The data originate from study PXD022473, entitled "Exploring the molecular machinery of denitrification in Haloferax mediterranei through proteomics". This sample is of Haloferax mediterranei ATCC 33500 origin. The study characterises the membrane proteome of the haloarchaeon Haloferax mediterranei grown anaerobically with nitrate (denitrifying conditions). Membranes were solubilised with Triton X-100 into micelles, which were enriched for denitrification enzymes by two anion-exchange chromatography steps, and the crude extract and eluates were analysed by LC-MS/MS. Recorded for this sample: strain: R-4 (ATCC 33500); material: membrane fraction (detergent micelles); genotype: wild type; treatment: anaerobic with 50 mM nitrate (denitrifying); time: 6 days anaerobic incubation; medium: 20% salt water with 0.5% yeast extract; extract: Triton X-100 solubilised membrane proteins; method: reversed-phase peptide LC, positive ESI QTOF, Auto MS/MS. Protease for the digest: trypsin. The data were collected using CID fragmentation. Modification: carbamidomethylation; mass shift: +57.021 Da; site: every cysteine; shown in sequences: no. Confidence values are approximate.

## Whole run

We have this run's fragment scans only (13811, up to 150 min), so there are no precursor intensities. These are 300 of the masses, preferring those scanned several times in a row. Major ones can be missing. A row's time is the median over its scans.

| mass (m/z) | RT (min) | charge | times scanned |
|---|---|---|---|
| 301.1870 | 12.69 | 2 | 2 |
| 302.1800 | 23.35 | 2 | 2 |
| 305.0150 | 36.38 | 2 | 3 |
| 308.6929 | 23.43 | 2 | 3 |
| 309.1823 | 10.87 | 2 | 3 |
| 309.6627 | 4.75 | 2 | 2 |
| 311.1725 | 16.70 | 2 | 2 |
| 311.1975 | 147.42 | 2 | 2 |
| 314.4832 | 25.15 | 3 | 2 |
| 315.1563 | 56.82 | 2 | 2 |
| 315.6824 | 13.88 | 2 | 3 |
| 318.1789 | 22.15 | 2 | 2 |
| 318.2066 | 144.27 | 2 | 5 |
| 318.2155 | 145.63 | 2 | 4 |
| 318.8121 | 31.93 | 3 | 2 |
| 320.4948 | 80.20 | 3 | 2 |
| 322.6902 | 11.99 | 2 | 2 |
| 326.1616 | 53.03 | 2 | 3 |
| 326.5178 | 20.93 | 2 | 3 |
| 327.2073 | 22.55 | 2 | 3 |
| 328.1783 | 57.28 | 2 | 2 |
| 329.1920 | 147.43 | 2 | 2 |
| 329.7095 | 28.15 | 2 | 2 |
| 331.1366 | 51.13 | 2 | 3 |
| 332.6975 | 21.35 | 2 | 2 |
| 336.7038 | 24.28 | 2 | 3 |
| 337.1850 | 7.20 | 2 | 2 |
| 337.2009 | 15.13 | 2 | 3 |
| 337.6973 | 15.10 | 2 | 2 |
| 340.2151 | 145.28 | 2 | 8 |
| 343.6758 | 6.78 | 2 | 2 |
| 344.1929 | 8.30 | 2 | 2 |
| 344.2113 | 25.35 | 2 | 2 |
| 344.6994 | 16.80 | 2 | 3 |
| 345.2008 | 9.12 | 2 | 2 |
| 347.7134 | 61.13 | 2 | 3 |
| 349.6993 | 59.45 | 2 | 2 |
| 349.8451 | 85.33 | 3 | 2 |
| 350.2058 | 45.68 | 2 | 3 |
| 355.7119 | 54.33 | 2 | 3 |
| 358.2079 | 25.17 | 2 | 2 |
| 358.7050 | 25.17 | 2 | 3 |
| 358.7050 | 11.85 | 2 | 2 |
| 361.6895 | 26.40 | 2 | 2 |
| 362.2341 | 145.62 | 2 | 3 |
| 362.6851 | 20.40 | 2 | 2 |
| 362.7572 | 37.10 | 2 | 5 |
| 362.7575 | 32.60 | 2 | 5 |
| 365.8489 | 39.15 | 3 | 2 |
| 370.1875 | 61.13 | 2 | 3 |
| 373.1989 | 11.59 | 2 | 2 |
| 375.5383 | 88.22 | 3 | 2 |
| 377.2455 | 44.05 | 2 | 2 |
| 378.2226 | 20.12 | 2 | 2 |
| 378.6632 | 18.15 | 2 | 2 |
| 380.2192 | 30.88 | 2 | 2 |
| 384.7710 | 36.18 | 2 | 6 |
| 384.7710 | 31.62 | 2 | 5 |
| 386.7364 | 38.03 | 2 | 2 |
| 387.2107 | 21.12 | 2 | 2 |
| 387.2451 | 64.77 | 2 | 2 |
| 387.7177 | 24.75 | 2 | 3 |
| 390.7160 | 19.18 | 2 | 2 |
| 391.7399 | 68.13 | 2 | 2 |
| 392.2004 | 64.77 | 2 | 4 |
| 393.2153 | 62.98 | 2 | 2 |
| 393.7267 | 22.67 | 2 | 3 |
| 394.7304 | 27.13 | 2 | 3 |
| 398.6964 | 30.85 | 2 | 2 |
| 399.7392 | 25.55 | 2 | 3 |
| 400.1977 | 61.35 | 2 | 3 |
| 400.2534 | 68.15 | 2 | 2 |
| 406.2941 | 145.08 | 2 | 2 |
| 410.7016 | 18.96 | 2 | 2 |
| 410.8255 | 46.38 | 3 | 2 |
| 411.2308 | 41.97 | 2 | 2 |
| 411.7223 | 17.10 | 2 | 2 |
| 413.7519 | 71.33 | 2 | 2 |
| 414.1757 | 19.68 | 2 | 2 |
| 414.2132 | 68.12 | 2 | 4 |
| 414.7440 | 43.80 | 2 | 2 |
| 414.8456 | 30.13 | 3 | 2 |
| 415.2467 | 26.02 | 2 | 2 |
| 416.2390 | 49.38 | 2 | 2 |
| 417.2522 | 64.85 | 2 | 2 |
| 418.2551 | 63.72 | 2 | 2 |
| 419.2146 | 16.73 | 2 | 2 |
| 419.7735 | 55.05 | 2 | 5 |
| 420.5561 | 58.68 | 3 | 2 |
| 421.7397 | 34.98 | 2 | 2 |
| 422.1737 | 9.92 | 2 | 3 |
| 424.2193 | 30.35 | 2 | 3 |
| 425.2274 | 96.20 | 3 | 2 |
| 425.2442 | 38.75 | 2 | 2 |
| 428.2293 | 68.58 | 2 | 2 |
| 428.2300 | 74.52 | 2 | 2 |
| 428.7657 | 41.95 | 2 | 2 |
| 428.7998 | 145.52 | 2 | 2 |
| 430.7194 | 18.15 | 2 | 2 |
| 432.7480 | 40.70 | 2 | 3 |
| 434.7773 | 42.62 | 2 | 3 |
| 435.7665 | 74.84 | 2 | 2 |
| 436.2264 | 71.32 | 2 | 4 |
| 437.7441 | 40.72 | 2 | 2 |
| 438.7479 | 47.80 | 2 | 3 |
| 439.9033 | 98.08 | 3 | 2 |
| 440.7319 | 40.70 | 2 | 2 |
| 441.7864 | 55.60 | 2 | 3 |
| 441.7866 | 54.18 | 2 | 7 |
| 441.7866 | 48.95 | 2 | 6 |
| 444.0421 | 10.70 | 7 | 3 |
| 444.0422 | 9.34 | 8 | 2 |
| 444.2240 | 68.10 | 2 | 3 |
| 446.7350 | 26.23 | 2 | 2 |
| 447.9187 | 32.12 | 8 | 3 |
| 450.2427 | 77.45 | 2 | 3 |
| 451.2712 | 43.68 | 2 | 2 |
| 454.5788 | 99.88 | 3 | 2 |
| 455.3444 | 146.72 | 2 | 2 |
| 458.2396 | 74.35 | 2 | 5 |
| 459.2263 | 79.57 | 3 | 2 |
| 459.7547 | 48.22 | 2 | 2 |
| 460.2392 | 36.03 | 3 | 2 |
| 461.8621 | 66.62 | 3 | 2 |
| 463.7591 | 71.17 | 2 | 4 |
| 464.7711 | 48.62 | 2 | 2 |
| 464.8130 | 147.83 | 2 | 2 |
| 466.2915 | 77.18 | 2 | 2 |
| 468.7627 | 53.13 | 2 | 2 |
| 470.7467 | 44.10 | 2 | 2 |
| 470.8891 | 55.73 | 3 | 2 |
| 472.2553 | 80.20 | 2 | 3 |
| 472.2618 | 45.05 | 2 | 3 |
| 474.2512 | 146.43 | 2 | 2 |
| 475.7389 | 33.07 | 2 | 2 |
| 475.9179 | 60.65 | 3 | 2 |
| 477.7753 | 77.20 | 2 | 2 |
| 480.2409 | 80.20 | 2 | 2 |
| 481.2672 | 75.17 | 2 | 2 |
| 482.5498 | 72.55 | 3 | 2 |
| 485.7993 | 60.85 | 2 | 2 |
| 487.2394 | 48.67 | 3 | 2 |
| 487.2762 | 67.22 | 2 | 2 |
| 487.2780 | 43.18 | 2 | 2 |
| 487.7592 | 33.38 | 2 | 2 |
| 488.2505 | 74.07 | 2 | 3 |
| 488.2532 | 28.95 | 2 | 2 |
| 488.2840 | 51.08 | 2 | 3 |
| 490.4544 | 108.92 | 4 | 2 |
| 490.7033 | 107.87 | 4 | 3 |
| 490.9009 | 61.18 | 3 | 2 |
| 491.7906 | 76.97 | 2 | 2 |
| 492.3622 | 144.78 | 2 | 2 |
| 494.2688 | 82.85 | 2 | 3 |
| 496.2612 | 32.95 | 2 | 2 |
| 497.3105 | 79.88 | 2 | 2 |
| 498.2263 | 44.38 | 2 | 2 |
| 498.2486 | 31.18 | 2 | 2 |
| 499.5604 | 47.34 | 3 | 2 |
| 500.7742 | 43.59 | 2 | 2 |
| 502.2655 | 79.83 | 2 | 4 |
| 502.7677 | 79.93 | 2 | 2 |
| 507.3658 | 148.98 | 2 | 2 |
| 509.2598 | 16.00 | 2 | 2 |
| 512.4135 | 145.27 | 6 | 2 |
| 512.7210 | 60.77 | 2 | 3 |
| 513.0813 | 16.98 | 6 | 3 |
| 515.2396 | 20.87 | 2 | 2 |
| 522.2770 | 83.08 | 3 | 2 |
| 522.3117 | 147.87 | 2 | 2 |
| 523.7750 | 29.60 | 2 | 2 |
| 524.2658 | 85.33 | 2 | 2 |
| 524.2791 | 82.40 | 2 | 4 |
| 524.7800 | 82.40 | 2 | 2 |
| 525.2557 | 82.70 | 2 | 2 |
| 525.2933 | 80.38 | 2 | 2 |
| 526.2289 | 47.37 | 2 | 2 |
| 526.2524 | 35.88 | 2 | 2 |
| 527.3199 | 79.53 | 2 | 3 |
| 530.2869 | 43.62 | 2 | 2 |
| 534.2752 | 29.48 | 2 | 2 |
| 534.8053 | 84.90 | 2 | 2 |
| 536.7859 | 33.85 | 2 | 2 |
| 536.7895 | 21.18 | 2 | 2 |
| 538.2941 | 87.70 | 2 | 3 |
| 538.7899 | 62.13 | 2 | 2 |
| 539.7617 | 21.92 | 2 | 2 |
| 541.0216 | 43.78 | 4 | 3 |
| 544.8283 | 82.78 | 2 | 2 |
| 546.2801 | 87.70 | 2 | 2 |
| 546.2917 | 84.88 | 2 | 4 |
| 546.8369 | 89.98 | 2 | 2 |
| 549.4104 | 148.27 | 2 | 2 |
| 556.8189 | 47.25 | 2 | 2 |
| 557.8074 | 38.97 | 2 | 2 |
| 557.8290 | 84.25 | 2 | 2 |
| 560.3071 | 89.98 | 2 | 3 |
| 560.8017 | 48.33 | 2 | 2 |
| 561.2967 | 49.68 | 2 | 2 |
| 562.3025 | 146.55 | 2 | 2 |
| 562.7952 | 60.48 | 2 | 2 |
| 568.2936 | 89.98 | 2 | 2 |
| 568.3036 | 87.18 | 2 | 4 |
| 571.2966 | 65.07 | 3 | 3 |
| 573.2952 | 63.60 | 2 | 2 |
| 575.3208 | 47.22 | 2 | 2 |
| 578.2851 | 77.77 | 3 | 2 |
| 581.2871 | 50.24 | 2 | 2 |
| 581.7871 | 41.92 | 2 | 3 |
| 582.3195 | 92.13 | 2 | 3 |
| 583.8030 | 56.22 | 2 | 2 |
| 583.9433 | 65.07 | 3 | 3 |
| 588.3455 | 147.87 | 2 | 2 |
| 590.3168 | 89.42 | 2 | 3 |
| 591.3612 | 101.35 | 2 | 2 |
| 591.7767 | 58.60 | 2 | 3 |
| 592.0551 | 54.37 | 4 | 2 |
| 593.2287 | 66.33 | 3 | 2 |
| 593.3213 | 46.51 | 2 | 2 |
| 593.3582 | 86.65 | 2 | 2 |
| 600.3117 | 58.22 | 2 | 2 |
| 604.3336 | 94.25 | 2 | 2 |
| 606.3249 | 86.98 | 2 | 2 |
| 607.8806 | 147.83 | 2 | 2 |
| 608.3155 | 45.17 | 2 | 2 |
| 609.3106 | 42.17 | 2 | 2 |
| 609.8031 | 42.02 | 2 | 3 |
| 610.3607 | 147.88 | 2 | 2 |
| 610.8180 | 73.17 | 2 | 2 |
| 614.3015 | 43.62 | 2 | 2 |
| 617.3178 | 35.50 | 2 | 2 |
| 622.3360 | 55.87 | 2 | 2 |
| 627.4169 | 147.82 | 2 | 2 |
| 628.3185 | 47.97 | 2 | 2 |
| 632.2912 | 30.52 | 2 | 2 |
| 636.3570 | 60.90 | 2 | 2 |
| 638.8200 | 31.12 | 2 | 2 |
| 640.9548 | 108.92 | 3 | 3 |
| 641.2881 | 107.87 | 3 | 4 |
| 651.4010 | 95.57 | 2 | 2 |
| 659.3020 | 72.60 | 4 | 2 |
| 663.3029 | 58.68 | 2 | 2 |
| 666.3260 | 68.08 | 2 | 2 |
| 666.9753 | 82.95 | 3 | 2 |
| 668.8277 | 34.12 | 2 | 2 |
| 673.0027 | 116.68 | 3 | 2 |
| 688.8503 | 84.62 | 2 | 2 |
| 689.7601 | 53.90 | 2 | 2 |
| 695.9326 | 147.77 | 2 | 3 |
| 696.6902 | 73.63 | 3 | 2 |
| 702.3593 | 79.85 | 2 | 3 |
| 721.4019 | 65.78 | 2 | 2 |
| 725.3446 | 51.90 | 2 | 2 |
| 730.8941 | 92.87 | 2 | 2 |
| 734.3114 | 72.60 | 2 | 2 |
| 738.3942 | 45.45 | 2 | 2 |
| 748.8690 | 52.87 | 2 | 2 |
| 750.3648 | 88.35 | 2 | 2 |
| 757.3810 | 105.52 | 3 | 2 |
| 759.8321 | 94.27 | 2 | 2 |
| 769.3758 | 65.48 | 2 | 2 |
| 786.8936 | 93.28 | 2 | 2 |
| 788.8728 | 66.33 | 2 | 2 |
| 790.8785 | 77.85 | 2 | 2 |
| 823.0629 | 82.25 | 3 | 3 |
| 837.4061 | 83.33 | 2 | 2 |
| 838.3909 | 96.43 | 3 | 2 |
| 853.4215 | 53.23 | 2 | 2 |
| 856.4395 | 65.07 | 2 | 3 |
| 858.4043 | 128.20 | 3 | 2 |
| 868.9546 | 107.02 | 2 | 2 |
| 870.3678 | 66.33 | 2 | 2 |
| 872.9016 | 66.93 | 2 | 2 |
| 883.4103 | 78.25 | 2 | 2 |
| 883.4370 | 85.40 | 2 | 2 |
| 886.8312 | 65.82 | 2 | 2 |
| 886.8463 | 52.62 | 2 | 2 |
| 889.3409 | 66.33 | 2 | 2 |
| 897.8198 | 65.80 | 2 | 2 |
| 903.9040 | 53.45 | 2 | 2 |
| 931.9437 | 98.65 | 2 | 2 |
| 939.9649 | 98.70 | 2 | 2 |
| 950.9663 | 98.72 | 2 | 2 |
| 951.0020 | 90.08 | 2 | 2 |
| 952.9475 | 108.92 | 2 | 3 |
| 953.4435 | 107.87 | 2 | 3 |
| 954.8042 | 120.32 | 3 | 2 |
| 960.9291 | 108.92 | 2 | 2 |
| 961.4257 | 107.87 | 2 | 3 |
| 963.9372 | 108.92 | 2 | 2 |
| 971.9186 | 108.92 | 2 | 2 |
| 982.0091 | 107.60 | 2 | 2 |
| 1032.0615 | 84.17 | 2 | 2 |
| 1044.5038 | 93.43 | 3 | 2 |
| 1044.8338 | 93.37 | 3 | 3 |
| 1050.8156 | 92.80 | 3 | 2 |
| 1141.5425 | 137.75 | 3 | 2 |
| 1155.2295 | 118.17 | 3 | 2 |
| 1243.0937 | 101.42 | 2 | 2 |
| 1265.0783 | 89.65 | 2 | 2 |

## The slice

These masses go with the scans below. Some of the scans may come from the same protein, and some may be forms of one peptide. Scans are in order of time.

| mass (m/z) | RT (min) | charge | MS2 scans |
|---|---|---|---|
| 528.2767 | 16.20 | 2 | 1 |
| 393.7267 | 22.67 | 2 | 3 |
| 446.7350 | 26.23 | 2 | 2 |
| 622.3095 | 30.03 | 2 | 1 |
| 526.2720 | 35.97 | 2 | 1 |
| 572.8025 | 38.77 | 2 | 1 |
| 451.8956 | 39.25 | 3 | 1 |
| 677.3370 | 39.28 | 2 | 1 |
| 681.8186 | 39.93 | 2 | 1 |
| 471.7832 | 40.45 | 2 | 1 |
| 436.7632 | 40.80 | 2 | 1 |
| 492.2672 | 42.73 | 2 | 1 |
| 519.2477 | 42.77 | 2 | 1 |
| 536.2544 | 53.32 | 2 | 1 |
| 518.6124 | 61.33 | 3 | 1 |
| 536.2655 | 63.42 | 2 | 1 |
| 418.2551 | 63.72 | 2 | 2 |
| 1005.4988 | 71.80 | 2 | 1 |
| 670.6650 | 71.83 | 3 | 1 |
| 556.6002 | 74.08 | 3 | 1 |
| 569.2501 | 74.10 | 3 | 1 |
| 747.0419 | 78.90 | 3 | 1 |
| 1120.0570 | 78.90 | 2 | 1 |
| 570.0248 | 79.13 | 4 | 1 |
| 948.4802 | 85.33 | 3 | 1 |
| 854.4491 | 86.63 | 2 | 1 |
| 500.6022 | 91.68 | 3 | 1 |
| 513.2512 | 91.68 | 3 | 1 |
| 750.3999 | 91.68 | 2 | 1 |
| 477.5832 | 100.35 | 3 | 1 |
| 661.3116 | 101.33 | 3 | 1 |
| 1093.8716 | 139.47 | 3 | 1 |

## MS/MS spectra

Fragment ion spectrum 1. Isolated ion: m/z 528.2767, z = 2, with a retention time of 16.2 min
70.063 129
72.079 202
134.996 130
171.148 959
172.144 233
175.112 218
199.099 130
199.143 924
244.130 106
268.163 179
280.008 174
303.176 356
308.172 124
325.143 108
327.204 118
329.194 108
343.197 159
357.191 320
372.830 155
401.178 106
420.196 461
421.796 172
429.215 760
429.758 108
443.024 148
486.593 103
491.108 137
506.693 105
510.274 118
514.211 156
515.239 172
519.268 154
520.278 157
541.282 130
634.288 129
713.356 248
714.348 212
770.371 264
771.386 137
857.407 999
Call: VVSGPTPDQR (prob. 0.90)
Source protein: Saccharopine dehydrogenase (HFX_6053, I3RAC0)
Interpreted peaks:
303.176  y2
713.356  y6
770.371  y7
857.407  y8
199.143  b2
343.197  b4
401.178  y3-NH3
268.163  b3-H2O
171.148  a2
519.268  parent-H2O++
244.130  int(VSG)
70.063  immonium P
72.079  immonium V

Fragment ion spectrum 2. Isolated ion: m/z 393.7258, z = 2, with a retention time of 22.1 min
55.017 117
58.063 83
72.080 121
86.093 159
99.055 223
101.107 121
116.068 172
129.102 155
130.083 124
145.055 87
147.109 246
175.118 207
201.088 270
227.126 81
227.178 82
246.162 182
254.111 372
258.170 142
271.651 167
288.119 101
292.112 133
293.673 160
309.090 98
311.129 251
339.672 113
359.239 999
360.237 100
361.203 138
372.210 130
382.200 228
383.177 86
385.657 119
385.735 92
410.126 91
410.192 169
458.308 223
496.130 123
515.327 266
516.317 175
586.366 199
Call: EAAGVLAR (prob. 0.98)
Source protein: Magnesium transport protein CorA (corA, I3R5G2)
Interpreted peaks:
175.118  y1
359.239  y3
458.308  y4
515.327  y5
258.170  y5++
586.366  y6
201.088  b2
254.111  b3-H2O
72.080  immonium V

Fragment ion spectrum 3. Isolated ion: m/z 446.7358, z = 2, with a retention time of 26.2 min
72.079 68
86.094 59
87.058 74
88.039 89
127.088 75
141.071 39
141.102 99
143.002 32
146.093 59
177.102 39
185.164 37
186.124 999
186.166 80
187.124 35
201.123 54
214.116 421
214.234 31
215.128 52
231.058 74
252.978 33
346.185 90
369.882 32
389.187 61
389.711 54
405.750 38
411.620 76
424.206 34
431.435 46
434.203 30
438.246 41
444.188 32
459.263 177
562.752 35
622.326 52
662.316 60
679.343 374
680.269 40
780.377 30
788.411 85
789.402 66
Call: NVGYLGGGR (prob. 0.98)
Source protein: Uncharacterized protein (HFX_0896, I3R307)
Interpreted peaks:
346.185  y4
459.263  y5
622.326  y6
679.343  y7
389.711  y8++
214.116  b2
434.203  b4
662.316  y7-NH3
186.124  a2
72.079  immonium V
86.094  immonium L/I

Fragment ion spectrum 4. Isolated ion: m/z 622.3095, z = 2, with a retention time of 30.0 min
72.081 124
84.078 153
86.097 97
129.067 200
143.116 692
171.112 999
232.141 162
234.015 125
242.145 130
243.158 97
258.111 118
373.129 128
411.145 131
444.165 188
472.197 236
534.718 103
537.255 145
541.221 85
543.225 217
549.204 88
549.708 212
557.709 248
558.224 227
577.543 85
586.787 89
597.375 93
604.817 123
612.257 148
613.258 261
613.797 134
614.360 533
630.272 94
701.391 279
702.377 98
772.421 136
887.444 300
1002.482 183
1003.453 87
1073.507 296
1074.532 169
Call: AVADDASPTIAGR (prob. 0.90)
Source protein: Saccharopine dehydrogenase (HFX_6053, I3RAC0)
Interpreted peaks:
232.141  y2
614.360  y6
701.391  y7
772.421  y8
887.444  y9
1002.482  y10
1073.507  y11
537.255  y11++
586.787  y12++
171.112  b2
242.145  b3
472.197  b5
543.225  b6
630.272  b7
612.257  b7-H2O
143.116  a2
613.797  parent-NH3++
373.129  int(ADDA)
72.081  immonium V
86.097  immonium L/I

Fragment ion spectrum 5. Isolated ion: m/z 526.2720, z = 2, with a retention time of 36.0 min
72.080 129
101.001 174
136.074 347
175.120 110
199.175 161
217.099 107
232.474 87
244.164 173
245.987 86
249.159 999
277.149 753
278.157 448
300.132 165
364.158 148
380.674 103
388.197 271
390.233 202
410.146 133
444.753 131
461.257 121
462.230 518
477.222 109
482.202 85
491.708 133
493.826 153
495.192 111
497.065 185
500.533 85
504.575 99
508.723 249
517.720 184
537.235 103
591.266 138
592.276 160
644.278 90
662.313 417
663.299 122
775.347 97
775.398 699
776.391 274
Call: YILAEGTER (prob. 0.99)
Source protein: Thermosome subunit (E6P09_06720, A0A4P8P7U9)
Interpreted peaks:
175.120  y1
462.230  y4
591.266  y5
662.313  y6
775.398  y7
388.197  y7++
277.149  b2
390.233  b3
249.159  a2
136.074  immonium Y

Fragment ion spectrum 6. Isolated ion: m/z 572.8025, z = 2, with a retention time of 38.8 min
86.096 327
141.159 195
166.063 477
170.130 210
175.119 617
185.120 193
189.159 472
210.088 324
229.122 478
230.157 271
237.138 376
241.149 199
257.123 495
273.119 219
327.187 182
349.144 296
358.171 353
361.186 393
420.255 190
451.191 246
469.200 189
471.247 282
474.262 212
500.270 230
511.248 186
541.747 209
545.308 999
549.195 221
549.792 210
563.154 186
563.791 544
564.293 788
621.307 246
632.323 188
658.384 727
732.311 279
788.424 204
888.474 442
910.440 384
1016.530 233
Call: GAGATEIAIADR (prob. 0.99)
Source protein: Thermosome subunit (E6P09_06720, A0A4P8P7U9)
Interpreted peaks:
175.119  y1
361.186  y3
474.262  y4
545.308  y5
658.384  y6
888.474  y8
1016.530  y10
257.123  b4
358.171  b5
273.119  y2-NH3
471.247  y9-H2O++
469.200  b6-H2O
563.791  parent-H2O++
564.293  parent-NH3++
86.096  immonium L/I

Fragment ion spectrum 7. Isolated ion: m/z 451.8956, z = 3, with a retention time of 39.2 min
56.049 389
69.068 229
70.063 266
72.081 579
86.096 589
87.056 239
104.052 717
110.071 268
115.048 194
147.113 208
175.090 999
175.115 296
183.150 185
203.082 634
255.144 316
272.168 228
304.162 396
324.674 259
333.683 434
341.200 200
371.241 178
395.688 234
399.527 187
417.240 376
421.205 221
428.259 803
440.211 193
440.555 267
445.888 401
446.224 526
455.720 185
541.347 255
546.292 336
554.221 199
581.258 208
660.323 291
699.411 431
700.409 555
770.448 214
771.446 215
Call: GGTEHVINELER (prob. 0.99)
Source protein: Thermosome subunit (E6P09_06720, A0A4P8P7U9)
Interpreted peaks:
175.115  y1
304.162  y2
417.240  y3
660.323  y5
115.048  b2
581.258  b6
395.688  b8-H2O++
87.056  a2
445.888  parent-H2O+++
446.224  parent-NH3+++
72.081  immonium V
86.096  immonium L/I
110.071  immonium H

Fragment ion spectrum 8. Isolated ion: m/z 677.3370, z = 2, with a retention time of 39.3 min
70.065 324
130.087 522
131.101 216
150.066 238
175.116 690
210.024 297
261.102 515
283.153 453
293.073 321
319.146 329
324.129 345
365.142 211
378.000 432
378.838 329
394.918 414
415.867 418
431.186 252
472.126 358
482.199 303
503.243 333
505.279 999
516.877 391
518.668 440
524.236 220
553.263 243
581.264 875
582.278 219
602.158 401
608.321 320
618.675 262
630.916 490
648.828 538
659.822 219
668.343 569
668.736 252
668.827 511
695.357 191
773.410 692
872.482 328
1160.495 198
Call: GGTEHVINELER (prob. 0.90)
Source protein: Thermosome subunit (E6P09_06720, A0A4P8P7U9)
Interpreted peaks:
175.116  y1
773.410  y6
872.482  y7
505.279  y8++
648.828  y11++
482.199  b5
581.264  b6
668.343  parent-H2O++
668.827  parent-NH3++

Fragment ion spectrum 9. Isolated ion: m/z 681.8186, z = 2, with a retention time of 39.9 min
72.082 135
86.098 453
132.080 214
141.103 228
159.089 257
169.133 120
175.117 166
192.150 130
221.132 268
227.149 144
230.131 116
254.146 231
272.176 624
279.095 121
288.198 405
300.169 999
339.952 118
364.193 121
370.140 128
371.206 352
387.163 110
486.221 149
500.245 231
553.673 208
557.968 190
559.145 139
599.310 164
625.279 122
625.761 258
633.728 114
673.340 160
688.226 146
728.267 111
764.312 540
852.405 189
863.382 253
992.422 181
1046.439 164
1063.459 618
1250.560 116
Call: IWAEVTNDDGSR (prob. 0.99)
Source protein: Saccharopine dehydrogenase (HFX_6053, I3RAC0)
Interpreted peaks:
175.117  y1
764.312  y7
863.382  y8
992.422  y9
1063.459  y10
625.279  y11++
300.169  b2
371.206  b3
500.245  b4
599.310  b5
1046.439  y10-NH3
272.176  a2
387.163  int(WAE)
72.082  immonium V
86.098  immonium L/I
159.089  immonium W

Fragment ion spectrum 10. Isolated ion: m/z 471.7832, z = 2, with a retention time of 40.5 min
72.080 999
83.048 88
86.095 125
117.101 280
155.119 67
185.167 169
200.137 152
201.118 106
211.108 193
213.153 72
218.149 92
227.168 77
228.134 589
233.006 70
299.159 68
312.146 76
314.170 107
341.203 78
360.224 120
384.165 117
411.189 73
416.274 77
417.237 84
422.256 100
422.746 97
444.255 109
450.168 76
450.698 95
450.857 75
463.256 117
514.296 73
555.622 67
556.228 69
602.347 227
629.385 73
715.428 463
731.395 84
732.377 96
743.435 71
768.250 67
Call: VQILEAAAK (prob. 0.99)
Source protein: Saccharopine dehydrogenase (HFX_6053, I3RAC0)
Interpreted peaks:
218.149  y2
360.224  y4
602.347  y6
715.428  y7
422.256  y8++
228.134  b2
211.108  b2-NH3
200.137  a2
314.170  int(LEA)
72.080  immonium V
86.095  immonium L/I

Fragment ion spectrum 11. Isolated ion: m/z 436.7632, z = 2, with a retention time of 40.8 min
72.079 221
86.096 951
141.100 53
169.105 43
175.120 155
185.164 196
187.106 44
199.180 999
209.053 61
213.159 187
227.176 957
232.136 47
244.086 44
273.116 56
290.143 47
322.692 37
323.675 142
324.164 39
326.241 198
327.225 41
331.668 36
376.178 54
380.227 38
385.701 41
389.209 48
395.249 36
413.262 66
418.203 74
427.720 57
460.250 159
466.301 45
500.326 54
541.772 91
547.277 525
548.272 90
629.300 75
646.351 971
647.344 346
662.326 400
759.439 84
Call: LLVSAVDR (prob. 0.99)
Source protein: Saccharopine dehydrogenase (HFX_6053, I3RAC0)
Interpreted peaks:
175.120  y1
290.143  y2
389.209  y3
460.250  y4
547.277  y5
646.351  y6
323.675  y6++
759.439  y7
380.227  y7++
227.176  b2
326.241  b3
273.116  y2-NH3
466.301  b5-H2O
199.180  a2
185.164  int(LV-CO)
187.106  int(VS)
213.159  int(LV)
72.079  immonium V
86.096  immonium L/I

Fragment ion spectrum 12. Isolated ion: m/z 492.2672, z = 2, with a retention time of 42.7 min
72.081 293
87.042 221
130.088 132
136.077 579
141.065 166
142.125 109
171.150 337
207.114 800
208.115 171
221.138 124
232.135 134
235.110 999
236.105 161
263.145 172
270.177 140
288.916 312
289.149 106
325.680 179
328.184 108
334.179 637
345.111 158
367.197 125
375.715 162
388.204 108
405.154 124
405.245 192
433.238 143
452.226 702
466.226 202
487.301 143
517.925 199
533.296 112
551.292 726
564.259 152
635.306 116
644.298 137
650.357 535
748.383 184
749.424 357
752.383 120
Call: YAVVVGYGR (prob. 0.99)
Source protein: Uncharacterized protein (HFX_0896, I3R307)
Interpreted peaks:
232.135  y2
452.226  y4
551.292  y5
650.357  y6
325.680  y6++
749.424  y7
235.110  b2
334.179  b3
433.238  b4
752.383  b7
207.114  a2
405.245  a4
270.177  int(AVV)
72.081  immonium V
136.077  immonium Y

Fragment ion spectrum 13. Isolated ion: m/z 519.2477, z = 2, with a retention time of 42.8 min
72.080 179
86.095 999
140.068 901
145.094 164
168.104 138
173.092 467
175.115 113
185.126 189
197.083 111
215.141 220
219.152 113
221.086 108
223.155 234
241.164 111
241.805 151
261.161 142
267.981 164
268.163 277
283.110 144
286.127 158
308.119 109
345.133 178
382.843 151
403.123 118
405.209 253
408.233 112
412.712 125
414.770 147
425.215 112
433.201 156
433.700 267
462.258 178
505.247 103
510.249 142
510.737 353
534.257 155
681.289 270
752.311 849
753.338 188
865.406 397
Call: ATIADDFER (prob. 0.90)
Source protein: Magnesium transport protein CorA (corA, I3R5G2)
Interpreted peaks:
681.289  y5
752.311  y6
865.406  y7
433.201  y7++
173.092  b2
268.163  b3-H2O
510.249  parent-H2O++
510.737  parent-NH3++
86.095  immonium L/I

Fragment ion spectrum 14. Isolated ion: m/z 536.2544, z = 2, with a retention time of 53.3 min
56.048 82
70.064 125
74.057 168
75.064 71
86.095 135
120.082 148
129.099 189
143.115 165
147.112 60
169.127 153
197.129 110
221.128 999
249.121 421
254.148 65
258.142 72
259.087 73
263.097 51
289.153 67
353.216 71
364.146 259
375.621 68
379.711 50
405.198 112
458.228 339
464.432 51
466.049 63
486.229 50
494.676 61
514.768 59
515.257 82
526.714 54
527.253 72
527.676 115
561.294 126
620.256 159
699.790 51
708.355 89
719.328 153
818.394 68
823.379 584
Call: TFDFGVEEK (prob. 0.99)
Source protein: Saccharopine dehydrogenase (HFX_6053, I3RAC0)
Interpreted peaks:
147.112  y1
405.198  y3
561.294  y5
708.355  y6
823.379  y7
249.121  b2
364.146  b3
258.142  y2-H2O
221.128  a2
527.253  parent-H2O++
120.082  immonium F

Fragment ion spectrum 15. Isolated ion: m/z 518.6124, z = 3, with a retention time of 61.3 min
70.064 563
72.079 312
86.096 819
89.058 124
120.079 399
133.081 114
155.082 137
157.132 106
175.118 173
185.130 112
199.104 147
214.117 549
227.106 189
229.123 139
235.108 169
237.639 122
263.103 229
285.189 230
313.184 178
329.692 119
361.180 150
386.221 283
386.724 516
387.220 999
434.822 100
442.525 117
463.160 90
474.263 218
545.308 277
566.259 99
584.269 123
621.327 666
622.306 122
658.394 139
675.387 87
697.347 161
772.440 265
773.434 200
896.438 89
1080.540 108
Against scan 6, the neutral mass is about 409.22 Da heavier. The peaks in common include scan 6's y1, y3, y4, y5 and y6.
Call: GGVVPGAGATEIAIADR (prob. 0.90)
Source protein: Thermosome subunit (E6P09_06720, A0A4P8P7U9)
Interpreted peaks:
175.118  y1
361.180  y3
474.263  y4
237.639  y4++
545.308  y5
658.394  y6
329.692  y6++
621.327  y13++
214.117  b3
313.184  b4
896.438  b11
229.123  y4-NH3++
285.189  a4
155.082  int(PG)
70.064  immonium P
72.079  immonium V
86.096  immonium L/I

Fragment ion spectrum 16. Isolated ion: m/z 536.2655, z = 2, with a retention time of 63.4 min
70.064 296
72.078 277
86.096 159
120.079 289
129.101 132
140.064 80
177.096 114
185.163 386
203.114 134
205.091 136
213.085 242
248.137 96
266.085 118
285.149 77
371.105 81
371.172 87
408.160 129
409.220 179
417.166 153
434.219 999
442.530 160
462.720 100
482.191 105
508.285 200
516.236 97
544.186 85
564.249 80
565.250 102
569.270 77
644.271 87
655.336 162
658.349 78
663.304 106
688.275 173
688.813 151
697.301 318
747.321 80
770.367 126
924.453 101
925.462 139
Call: FGPDFVAYR (prob. 0.95)
Source protein: Magnesium transport protein CorA (corA, I3R5G2)
Interpreted peaks:
409.220  y3
508.285  y4
434.219  y7++
924.453  y8
564.249  b5
663.304  b6
70.064  immonium P
72.078  immonium V
120.079  immonium F

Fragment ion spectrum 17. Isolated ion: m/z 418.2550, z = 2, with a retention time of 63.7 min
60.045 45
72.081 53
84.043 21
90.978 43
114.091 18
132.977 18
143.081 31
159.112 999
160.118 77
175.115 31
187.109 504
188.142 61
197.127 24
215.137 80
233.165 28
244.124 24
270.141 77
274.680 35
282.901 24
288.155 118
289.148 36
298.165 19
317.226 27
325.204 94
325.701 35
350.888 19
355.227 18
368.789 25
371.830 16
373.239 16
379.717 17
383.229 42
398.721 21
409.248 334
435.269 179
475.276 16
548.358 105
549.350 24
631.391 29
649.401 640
Call: SVTLFLR (prob. 0.85) or something unlisted (prob. 0.15)
Source protein: Thermosome subunit (E6P09_06720, A0A4P8P7U9)
Interpreted peaks:
435.269  y3
548.358  y4
274.680  y4++
649.401  y5
325.204  y5++
187.109  b2
288.155  b3
631.391  y5-H2O
270.141  b3-H2O
383.229  b4-H2O
60.045  a1
159.112  a2
409.248  parent-H2O++
197.127  int(TL-H2O)
215.137  int(TL)
72.081  immonium V

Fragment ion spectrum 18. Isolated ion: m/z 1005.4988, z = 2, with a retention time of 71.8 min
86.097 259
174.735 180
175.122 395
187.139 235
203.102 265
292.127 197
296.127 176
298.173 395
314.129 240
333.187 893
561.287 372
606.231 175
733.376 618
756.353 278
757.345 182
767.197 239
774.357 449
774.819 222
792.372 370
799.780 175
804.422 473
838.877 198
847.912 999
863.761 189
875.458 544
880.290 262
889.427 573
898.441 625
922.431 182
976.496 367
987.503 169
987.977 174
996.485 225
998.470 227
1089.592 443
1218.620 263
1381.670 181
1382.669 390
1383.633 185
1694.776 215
Call: LTTPDTYELTAATAVESAR (prob. 0.99)
Source protein: Saccharopine dehydrogenase (HFX_6053, I3RAC0)
Interpreted peaks:
175.122  y1
333.187  y3
733.376  y7
804.422  y8
875.458  y9
976.496  y10
1089.592  y11
1218.620  y12
1381.670  y13
847.912  y16++
898.441  y17++
792.372  b7
889.427  y17-H2O++
298.173  b3-H2O
774.357  b7-H2O
996.485  parent-H2O++
203.102  int(TT)
86.097  immonium L/I

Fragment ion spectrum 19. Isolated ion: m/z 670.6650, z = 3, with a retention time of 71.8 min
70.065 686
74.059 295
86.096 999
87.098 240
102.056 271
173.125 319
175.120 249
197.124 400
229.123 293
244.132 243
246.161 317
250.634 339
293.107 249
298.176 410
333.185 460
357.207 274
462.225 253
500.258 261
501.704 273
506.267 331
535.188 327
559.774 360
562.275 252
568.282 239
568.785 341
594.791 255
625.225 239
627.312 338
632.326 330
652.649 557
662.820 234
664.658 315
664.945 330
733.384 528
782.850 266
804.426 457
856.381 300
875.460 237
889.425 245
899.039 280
Same neutral mass as scan 18, in a different charge state and at about the same time. The peaks in common include scan 18's y1, y3, y7, y8 and y9.
Call: LTTPDTYELTAATAVESAR (prob. 0.90)
Source protein: Saccharopine dehydrogenase (HFX_6053, I3RAC0)
Interpreted peaks:
175.120  y1
246.161  y2
333.185  y3
462.225  y4
632.326  y6
733.384  y7
804.426  y8
875.460  y9
889.425  y17-H2O++
298.176  b3-H2O
664.658  parent-H2O+++
244.132  int(TAA)
70.065  immonium P
74.059  immonium T
86.096  immonium L/I
102.056  immonium E
87.098  immonium L/I 13C

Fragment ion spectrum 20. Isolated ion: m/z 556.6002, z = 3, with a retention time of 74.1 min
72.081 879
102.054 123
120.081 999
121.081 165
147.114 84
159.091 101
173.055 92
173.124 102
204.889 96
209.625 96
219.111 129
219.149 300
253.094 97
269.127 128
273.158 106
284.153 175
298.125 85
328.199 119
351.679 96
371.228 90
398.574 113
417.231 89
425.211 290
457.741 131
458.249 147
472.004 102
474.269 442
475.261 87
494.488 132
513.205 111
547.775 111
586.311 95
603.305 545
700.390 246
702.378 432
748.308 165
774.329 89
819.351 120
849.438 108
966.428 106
Call: AFGDDELAFVEGGAAAK (prob. 0.90)
Source protein: Thermosome subunit (E6P09_06720, A0A4P8P7U9)
Interpreted peaks:
147.114  y1
474.269  y6
603.305  y7
702.378  y8
849.438  y9
219.111  b2
748.308  b7
819.351  b8
966.428  b9
173.055  int(GD)
72.081  immonium V
102.054  immonium E
120.081  immonium F

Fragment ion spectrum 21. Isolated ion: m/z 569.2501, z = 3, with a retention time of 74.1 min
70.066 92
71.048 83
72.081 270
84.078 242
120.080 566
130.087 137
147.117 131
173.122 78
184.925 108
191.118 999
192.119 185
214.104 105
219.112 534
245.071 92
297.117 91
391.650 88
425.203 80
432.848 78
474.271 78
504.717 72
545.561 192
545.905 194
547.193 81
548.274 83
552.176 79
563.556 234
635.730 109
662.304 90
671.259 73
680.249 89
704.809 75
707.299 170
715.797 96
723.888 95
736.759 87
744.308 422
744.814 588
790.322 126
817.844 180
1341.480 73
Call: unidentified

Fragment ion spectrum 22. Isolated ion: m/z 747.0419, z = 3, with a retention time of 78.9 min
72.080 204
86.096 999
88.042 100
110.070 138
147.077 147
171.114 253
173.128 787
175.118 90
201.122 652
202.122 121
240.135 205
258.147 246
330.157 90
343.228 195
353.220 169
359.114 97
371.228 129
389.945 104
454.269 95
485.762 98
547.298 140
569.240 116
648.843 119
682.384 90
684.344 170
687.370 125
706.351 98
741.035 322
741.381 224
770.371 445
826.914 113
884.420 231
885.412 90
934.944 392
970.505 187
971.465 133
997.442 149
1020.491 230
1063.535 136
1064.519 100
Call: LGSLTDIEDSDLGHVDAVNIR (prob. 0.90)
Source protein: Thermosome subunit (E6P09_06720, A0A4P8P7U9)
Interpreted peaks:
175.118  y1
687.370  y6
770.371  y14++
826.914  y15++
884.420  y16++
934.944  y17++
1063.535  y20++
171.114  b2
258.147  b3
371.228  b4
240.135  b3-H2O
353.220  b4-H2O
454.269  b5-H2O
682.384  b7-H2O
741.035  parent-H2O+++
741.381  parent-NH3+++
173.128  int(SL-CO)
201.122  int(SL)
72.080  immonium V
86.096  immonium L/I
110.070  immonium H

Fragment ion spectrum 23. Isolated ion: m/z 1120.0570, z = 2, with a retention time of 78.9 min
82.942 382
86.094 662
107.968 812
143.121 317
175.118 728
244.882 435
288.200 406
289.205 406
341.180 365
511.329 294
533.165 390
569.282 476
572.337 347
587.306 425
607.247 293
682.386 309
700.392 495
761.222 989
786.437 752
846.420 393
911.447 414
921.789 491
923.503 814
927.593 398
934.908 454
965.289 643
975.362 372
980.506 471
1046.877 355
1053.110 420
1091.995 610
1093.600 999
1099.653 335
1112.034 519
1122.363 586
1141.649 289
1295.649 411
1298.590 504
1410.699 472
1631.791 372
Call: LGSLTDIEDSDLGHVDAVNIR (prob. 0.90)
Source protein: Thermosome subunit (E6P09_06720, A0A4P8P7U9)
Interpreted peaks:
175.118  y1
288.200  y2
786.437  y7
923.503  y8
1093.600  y10
1295.649  y12
1410.699  y13
587.306  b6
700.392  b7
569.282  b6-H2O
682.386  b7-H2O
1298.590  b13-H2O
86.094  immonium L/I

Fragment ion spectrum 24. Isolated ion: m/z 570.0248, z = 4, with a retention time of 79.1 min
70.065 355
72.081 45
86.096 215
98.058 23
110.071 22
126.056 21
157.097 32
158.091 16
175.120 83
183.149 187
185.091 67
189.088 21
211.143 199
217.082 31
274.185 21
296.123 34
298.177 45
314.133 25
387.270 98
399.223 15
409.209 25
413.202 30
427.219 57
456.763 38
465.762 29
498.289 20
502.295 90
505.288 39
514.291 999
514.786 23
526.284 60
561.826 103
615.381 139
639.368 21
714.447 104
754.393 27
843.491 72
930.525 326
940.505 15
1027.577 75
Call: no reliable match

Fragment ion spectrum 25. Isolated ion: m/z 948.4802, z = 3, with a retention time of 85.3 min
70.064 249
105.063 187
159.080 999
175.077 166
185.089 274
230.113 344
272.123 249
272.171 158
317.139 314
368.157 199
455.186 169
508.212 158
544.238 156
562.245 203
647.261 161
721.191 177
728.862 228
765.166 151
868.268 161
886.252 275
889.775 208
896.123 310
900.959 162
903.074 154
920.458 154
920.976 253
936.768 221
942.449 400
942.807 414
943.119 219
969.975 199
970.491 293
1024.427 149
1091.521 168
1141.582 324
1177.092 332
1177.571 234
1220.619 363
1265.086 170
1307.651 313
Call: TGASSSATELVEGVVLDKEPINENMPR (prob. 0.90)
Source protein: Thermosome subunit (E6P09_06720, A0A4P8P7U9)
Interpreted peaks:
272.171  y2
920.458  y16++
1141.582  y20++
1177.092  y21++
1220.619  y22++
1307.651  y24++
230.113  b3
562.245  b7
544.238  b7-H2O
70.064  immonium P

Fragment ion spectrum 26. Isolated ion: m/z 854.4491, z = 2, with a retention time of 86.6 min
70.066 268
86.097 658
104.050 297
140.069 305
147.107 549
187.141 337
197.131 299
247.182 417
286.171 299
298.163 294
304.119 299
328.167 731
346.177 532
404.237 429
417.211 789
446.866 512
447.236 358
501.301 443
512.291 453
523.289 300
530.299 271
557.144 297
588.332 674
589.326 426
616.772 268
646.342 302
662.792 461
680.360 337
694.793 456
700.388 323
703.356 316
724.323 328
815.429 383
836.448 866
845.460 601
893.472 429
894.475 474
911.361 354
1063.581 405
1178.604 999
Call: LTMAIDGLGTFSPGTVK (prob. 0.99)
Source protein: Saccharopine dehydrogenase (HFX_6053, I3RAC0)
Interpreted peaks:
501.301  y5
588.332  y6
836.448  y8
893.472  y9
447.236  y9++
1063.581  y11
1178.604  y12
646.342  y13++
346.177  b3
417.211  b4
530.299  b5
815.429  b8
523.289  y11-H2O++
197.131  b2-H2O
328.167  b3-H2O
512.291  b5-H2O
187.141  a2
845.460  parent-H2O++
70.066  immonium P
86.097  immonium L/I
104.050  immonium M
894.475  y9 13C

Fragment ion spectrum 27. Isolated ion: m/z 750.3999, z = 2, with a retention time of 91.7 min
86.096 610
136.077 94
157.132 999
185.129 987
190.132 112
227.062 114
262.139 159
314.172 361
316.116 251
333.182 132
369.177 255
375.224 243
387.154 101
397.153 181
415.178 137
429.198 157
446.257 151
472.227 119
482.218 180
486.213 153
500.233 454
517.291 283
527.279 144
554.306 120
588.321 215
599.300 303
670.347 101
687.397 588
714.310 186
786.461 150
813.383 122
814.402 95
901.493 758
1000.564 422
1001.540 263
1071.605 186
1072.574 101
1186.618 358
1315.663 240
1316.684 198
Call: AIEDAVDVVAAAIDK (prob. 0.99)
Source protein: Thermosome subunit (E6P09_06720, A0A4P8P7U9)
Interpreted peaks:
262.139  y2
375.224  y3
446.257  y4
517.291  y5
588.321  y6
687.397  y7
786.461  y8
901.493  y9
1000.564  y10
1071.605  y11
1186.618  y12
1315.663  y13
185.129  b2
314.172  b3
429.198  b4
500.233  b5
599.300  b6
813.383  b8
482.218  b5-H2O
157.132  a2
415.178  int(EDAV)
86.096  immonium L/I

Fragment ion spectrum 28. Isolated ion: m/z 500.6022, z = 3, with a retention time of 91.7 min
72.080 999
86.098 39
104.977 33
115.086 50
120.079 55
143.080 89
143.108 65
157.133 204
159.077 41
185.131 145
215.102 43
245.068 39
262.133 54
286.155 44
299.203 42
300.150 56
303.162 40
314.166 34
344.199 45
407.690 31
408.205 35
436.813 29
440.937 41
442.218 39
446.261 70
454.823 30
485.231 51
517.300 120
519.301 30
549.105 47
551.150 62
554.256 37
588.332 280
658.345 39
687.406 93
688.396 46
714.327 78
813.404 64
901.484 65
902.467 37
Same neutral mass as scan 27, at another charge and at about the same time. Recurring here: scan 27's b2, b3, y4, y5, y6, y7 and y9.
Call: AIEDAVDVVAAAIDK (prob. 0.99)
Source protein: Thermosome subunit (E6P09_06720, A0A4P8P7U9)
Interpreted peaks:
446.261  y4
517.300  y5
588.332  y6
687.406  y7
344.199  y7++
901.484  y9
658.345  y13++
185.131  b2
314.166  b3
714.327  b7
813.404  b8
286.155  y6-NH3++
157.133  a2
115.086  int(AA-CO)
143.080  int(AA)
215.102  int(VD)
72.080  immonium V
86.098  immonium L/I

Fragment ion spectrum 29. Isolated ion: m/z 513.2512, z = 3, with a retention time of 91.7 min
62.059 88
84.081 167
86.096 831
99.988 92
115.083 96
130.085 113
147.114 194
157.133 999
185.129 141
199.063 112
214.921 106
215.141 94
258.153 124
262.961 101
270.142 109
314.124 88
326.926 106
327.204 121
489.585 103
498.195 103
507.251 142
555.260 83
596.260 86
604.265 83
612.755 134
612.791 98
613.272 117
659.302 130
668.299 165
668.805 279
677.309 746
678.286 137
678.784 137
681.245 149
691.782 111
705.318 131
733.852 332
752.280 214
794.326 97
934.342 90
Call: unidentified

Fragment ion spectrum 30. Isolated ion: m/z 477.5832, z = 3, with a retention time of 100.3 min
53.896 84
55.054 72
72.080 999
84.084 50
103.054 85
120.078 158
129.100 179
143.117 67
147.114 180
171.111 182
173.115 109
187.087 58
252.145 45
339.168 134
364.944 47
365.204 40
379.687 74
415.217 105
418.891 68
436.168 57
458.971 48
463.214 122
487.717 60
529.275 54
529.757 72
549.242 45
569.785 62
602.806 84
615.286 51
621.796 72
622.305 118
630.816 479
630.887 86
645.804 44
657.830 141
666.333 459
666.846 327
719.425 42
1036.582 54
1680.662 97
Call: no peptide assigned

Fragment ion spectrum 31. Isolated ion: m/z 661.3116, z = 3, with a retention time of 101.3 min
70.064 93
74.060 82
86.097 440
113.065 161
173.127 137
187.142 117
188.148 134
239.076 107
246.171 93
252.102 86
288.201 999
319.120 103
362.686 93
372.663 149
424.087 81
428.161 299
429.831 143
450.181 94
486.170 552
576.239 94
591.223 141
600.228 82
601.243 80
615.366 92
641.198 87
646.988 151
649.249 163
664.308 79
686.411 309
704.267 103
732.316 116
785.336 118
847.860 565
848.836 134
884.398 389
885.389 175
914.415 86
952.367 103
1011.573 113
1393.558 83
Call: no reliable match

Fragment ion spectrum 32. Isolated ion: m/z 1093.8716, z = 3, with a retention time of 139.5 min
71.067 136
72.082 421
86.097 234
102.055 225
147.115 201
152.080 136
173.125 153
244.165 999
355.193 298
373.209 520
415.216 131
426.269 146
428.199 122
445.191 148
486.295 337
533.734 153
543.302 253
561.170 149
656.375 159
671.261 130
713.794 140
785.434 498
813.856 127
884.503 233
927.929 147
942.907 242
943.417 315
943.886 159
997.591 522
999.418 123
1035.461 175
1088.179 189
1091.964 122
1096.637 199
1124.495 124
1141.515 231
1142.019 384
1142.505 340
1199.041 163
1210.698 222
Call: not identified
Seems to contain ions of: VTEDSHVLDEGEEVSEELANVLVELGIEPK (3+), giving y2 244.165, y3 373.209, b4 445.191, y4 486.295, y8 884.503, y9 997.591, y11 1210.698

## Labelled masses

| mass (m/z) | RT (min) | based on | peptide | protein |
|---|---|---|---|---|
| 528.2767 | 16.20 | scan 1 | VVSGPTPDQR | Saccharopine dehydrogenase (I3RAC0) |
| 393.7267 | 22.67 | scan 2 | EAAGVLAR | corA |
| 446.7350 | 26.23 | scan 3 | NVGYLGGGR | Uncharacterized protein (I3R307) |
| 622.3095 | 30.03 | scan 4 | AVADDASPTIAGR | Saccharopine dehydrogenase (I3RAC0) |
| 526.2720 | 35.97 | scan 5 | YILAEGTER | Thermosome subunit (A0A4P8P7U9) |
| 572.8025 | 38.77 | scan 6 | GAGATEIAIADR | Thermosome subunit (A0A4P8P7U9) |
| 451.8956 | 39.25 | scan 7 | GGTEHVINELER | Thermosome subunit (A0A4P8P7U9) |
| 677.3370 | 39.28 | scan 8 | GGTEHVINELER | Thermosome subunit (A0A4P8P7U9) |
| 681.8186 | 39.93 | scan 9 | IWAEVTNDDGSR | Saccharopine dehydrogenase (I3RAC0) |
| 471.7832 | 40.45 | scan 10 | VQILEAAAK | Saccharopine dehydrogenase (I3RAC0) |
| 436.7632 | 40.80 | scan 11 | LLVSAVDR | Saccharopine dehydrogenase (I3RAC0) |
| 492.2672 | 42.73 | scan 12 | YAVVVGYGR | Uncharacterized protein (I3R307) |
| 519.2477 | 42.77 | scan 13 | ATIADDFER | corA |
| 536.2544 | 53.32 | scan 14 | TFDFGVEEK | Saccharopine dehydrogenase (I3RAC0) |
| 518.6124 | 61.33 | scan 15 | GGVVPGAGATEIAIADR | Thermosome subunit (A0A4P8P7U9) |
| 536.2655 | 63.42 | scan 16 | FGPDFVAYR | corA |
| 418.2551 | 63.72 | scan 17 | SVTLFLR | Thermosome subunit (A0A4P8P7U9) |
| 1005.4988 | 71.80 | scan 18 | LTTPDTYELTAATAVESAR | Saccharopine dehydrogenase (I3RAC0) |
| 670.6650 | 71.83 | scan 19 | LTTPDTYELTAATAVESAR | Saccharopine dehydrogenase (I3RAC0) |
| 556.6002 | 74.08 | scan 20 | AFGDDELAFVEGGAAAK | Thermosome subunit (A0A4P8P7U9) |
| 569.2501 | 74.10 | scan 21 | not assigned | - |
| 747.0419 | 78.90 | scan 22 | LGSLTDIEDSDLGHVDAVNIR | Thermosome subunit (A0A4P8P7U9) |
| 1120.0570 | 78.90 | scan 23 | LGSLTDIEDSDLGHVDAVNIR | Thermosome subunit (A0A4P8P7U9) |
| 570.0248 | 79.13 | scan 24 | not assigned | - |
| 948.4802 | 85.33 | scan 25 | TGASSSATELVEGVVLDKEPINENMPR | Thermosome subunit (A0A4P8P7U9) |
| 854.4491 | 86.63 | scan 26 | LTMAIDGLGTFSPGTVK | Saccharopine dehydrogenase (I3RAC0) |
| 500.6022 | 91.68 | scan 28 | AIEDAVDVVAAAIDK | Thermosome subunit (A0A4P8P7U9) |
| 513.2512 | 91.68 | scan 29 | not assigned | - |
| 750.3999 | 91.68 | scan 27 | AIEDAVDVVAAAIDK | Thermosome subunit (A0A4P8P7U9) |
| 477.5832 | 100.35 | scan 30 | not assigned | - |
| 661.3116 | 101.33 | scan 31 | not assigned | - |
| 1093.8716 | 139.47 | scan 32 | not assigned | - |

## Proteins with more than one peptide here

- Scans 1, 4, 9, 10, 11, 14, 18, 19 and 26: 8 peptides of Saccharopine dehydrogenase (HFX_6053, I3RAC0). These scans cover residues 22-34, 103-111, 151-167, 196-204, 258-275, 282-293 and 298-316 of its 353 residues.
- Scans 2, 13 and 16: 3 peptides of Magnesium transport protein CorA (corA, I3R5G2). These scans cover residues 34-42, 134-142 and 200-207 of its 327 residues.
- Scans 3 and 12: 2 peptides of Uncharacterized protein (HFX_0896, I3R307). These scans cover residues 366-383 of its 511 residues.
- Scans 5, 6, 7, 8, 15, 17, 20, 22, 23, 25, 27 and 28: 9 peptides of Thermosome subunit (E6P09_06720, A0A4P8P7U9). These scans cover residues 6-14, 200-226 and 327-415 of its 520 residues.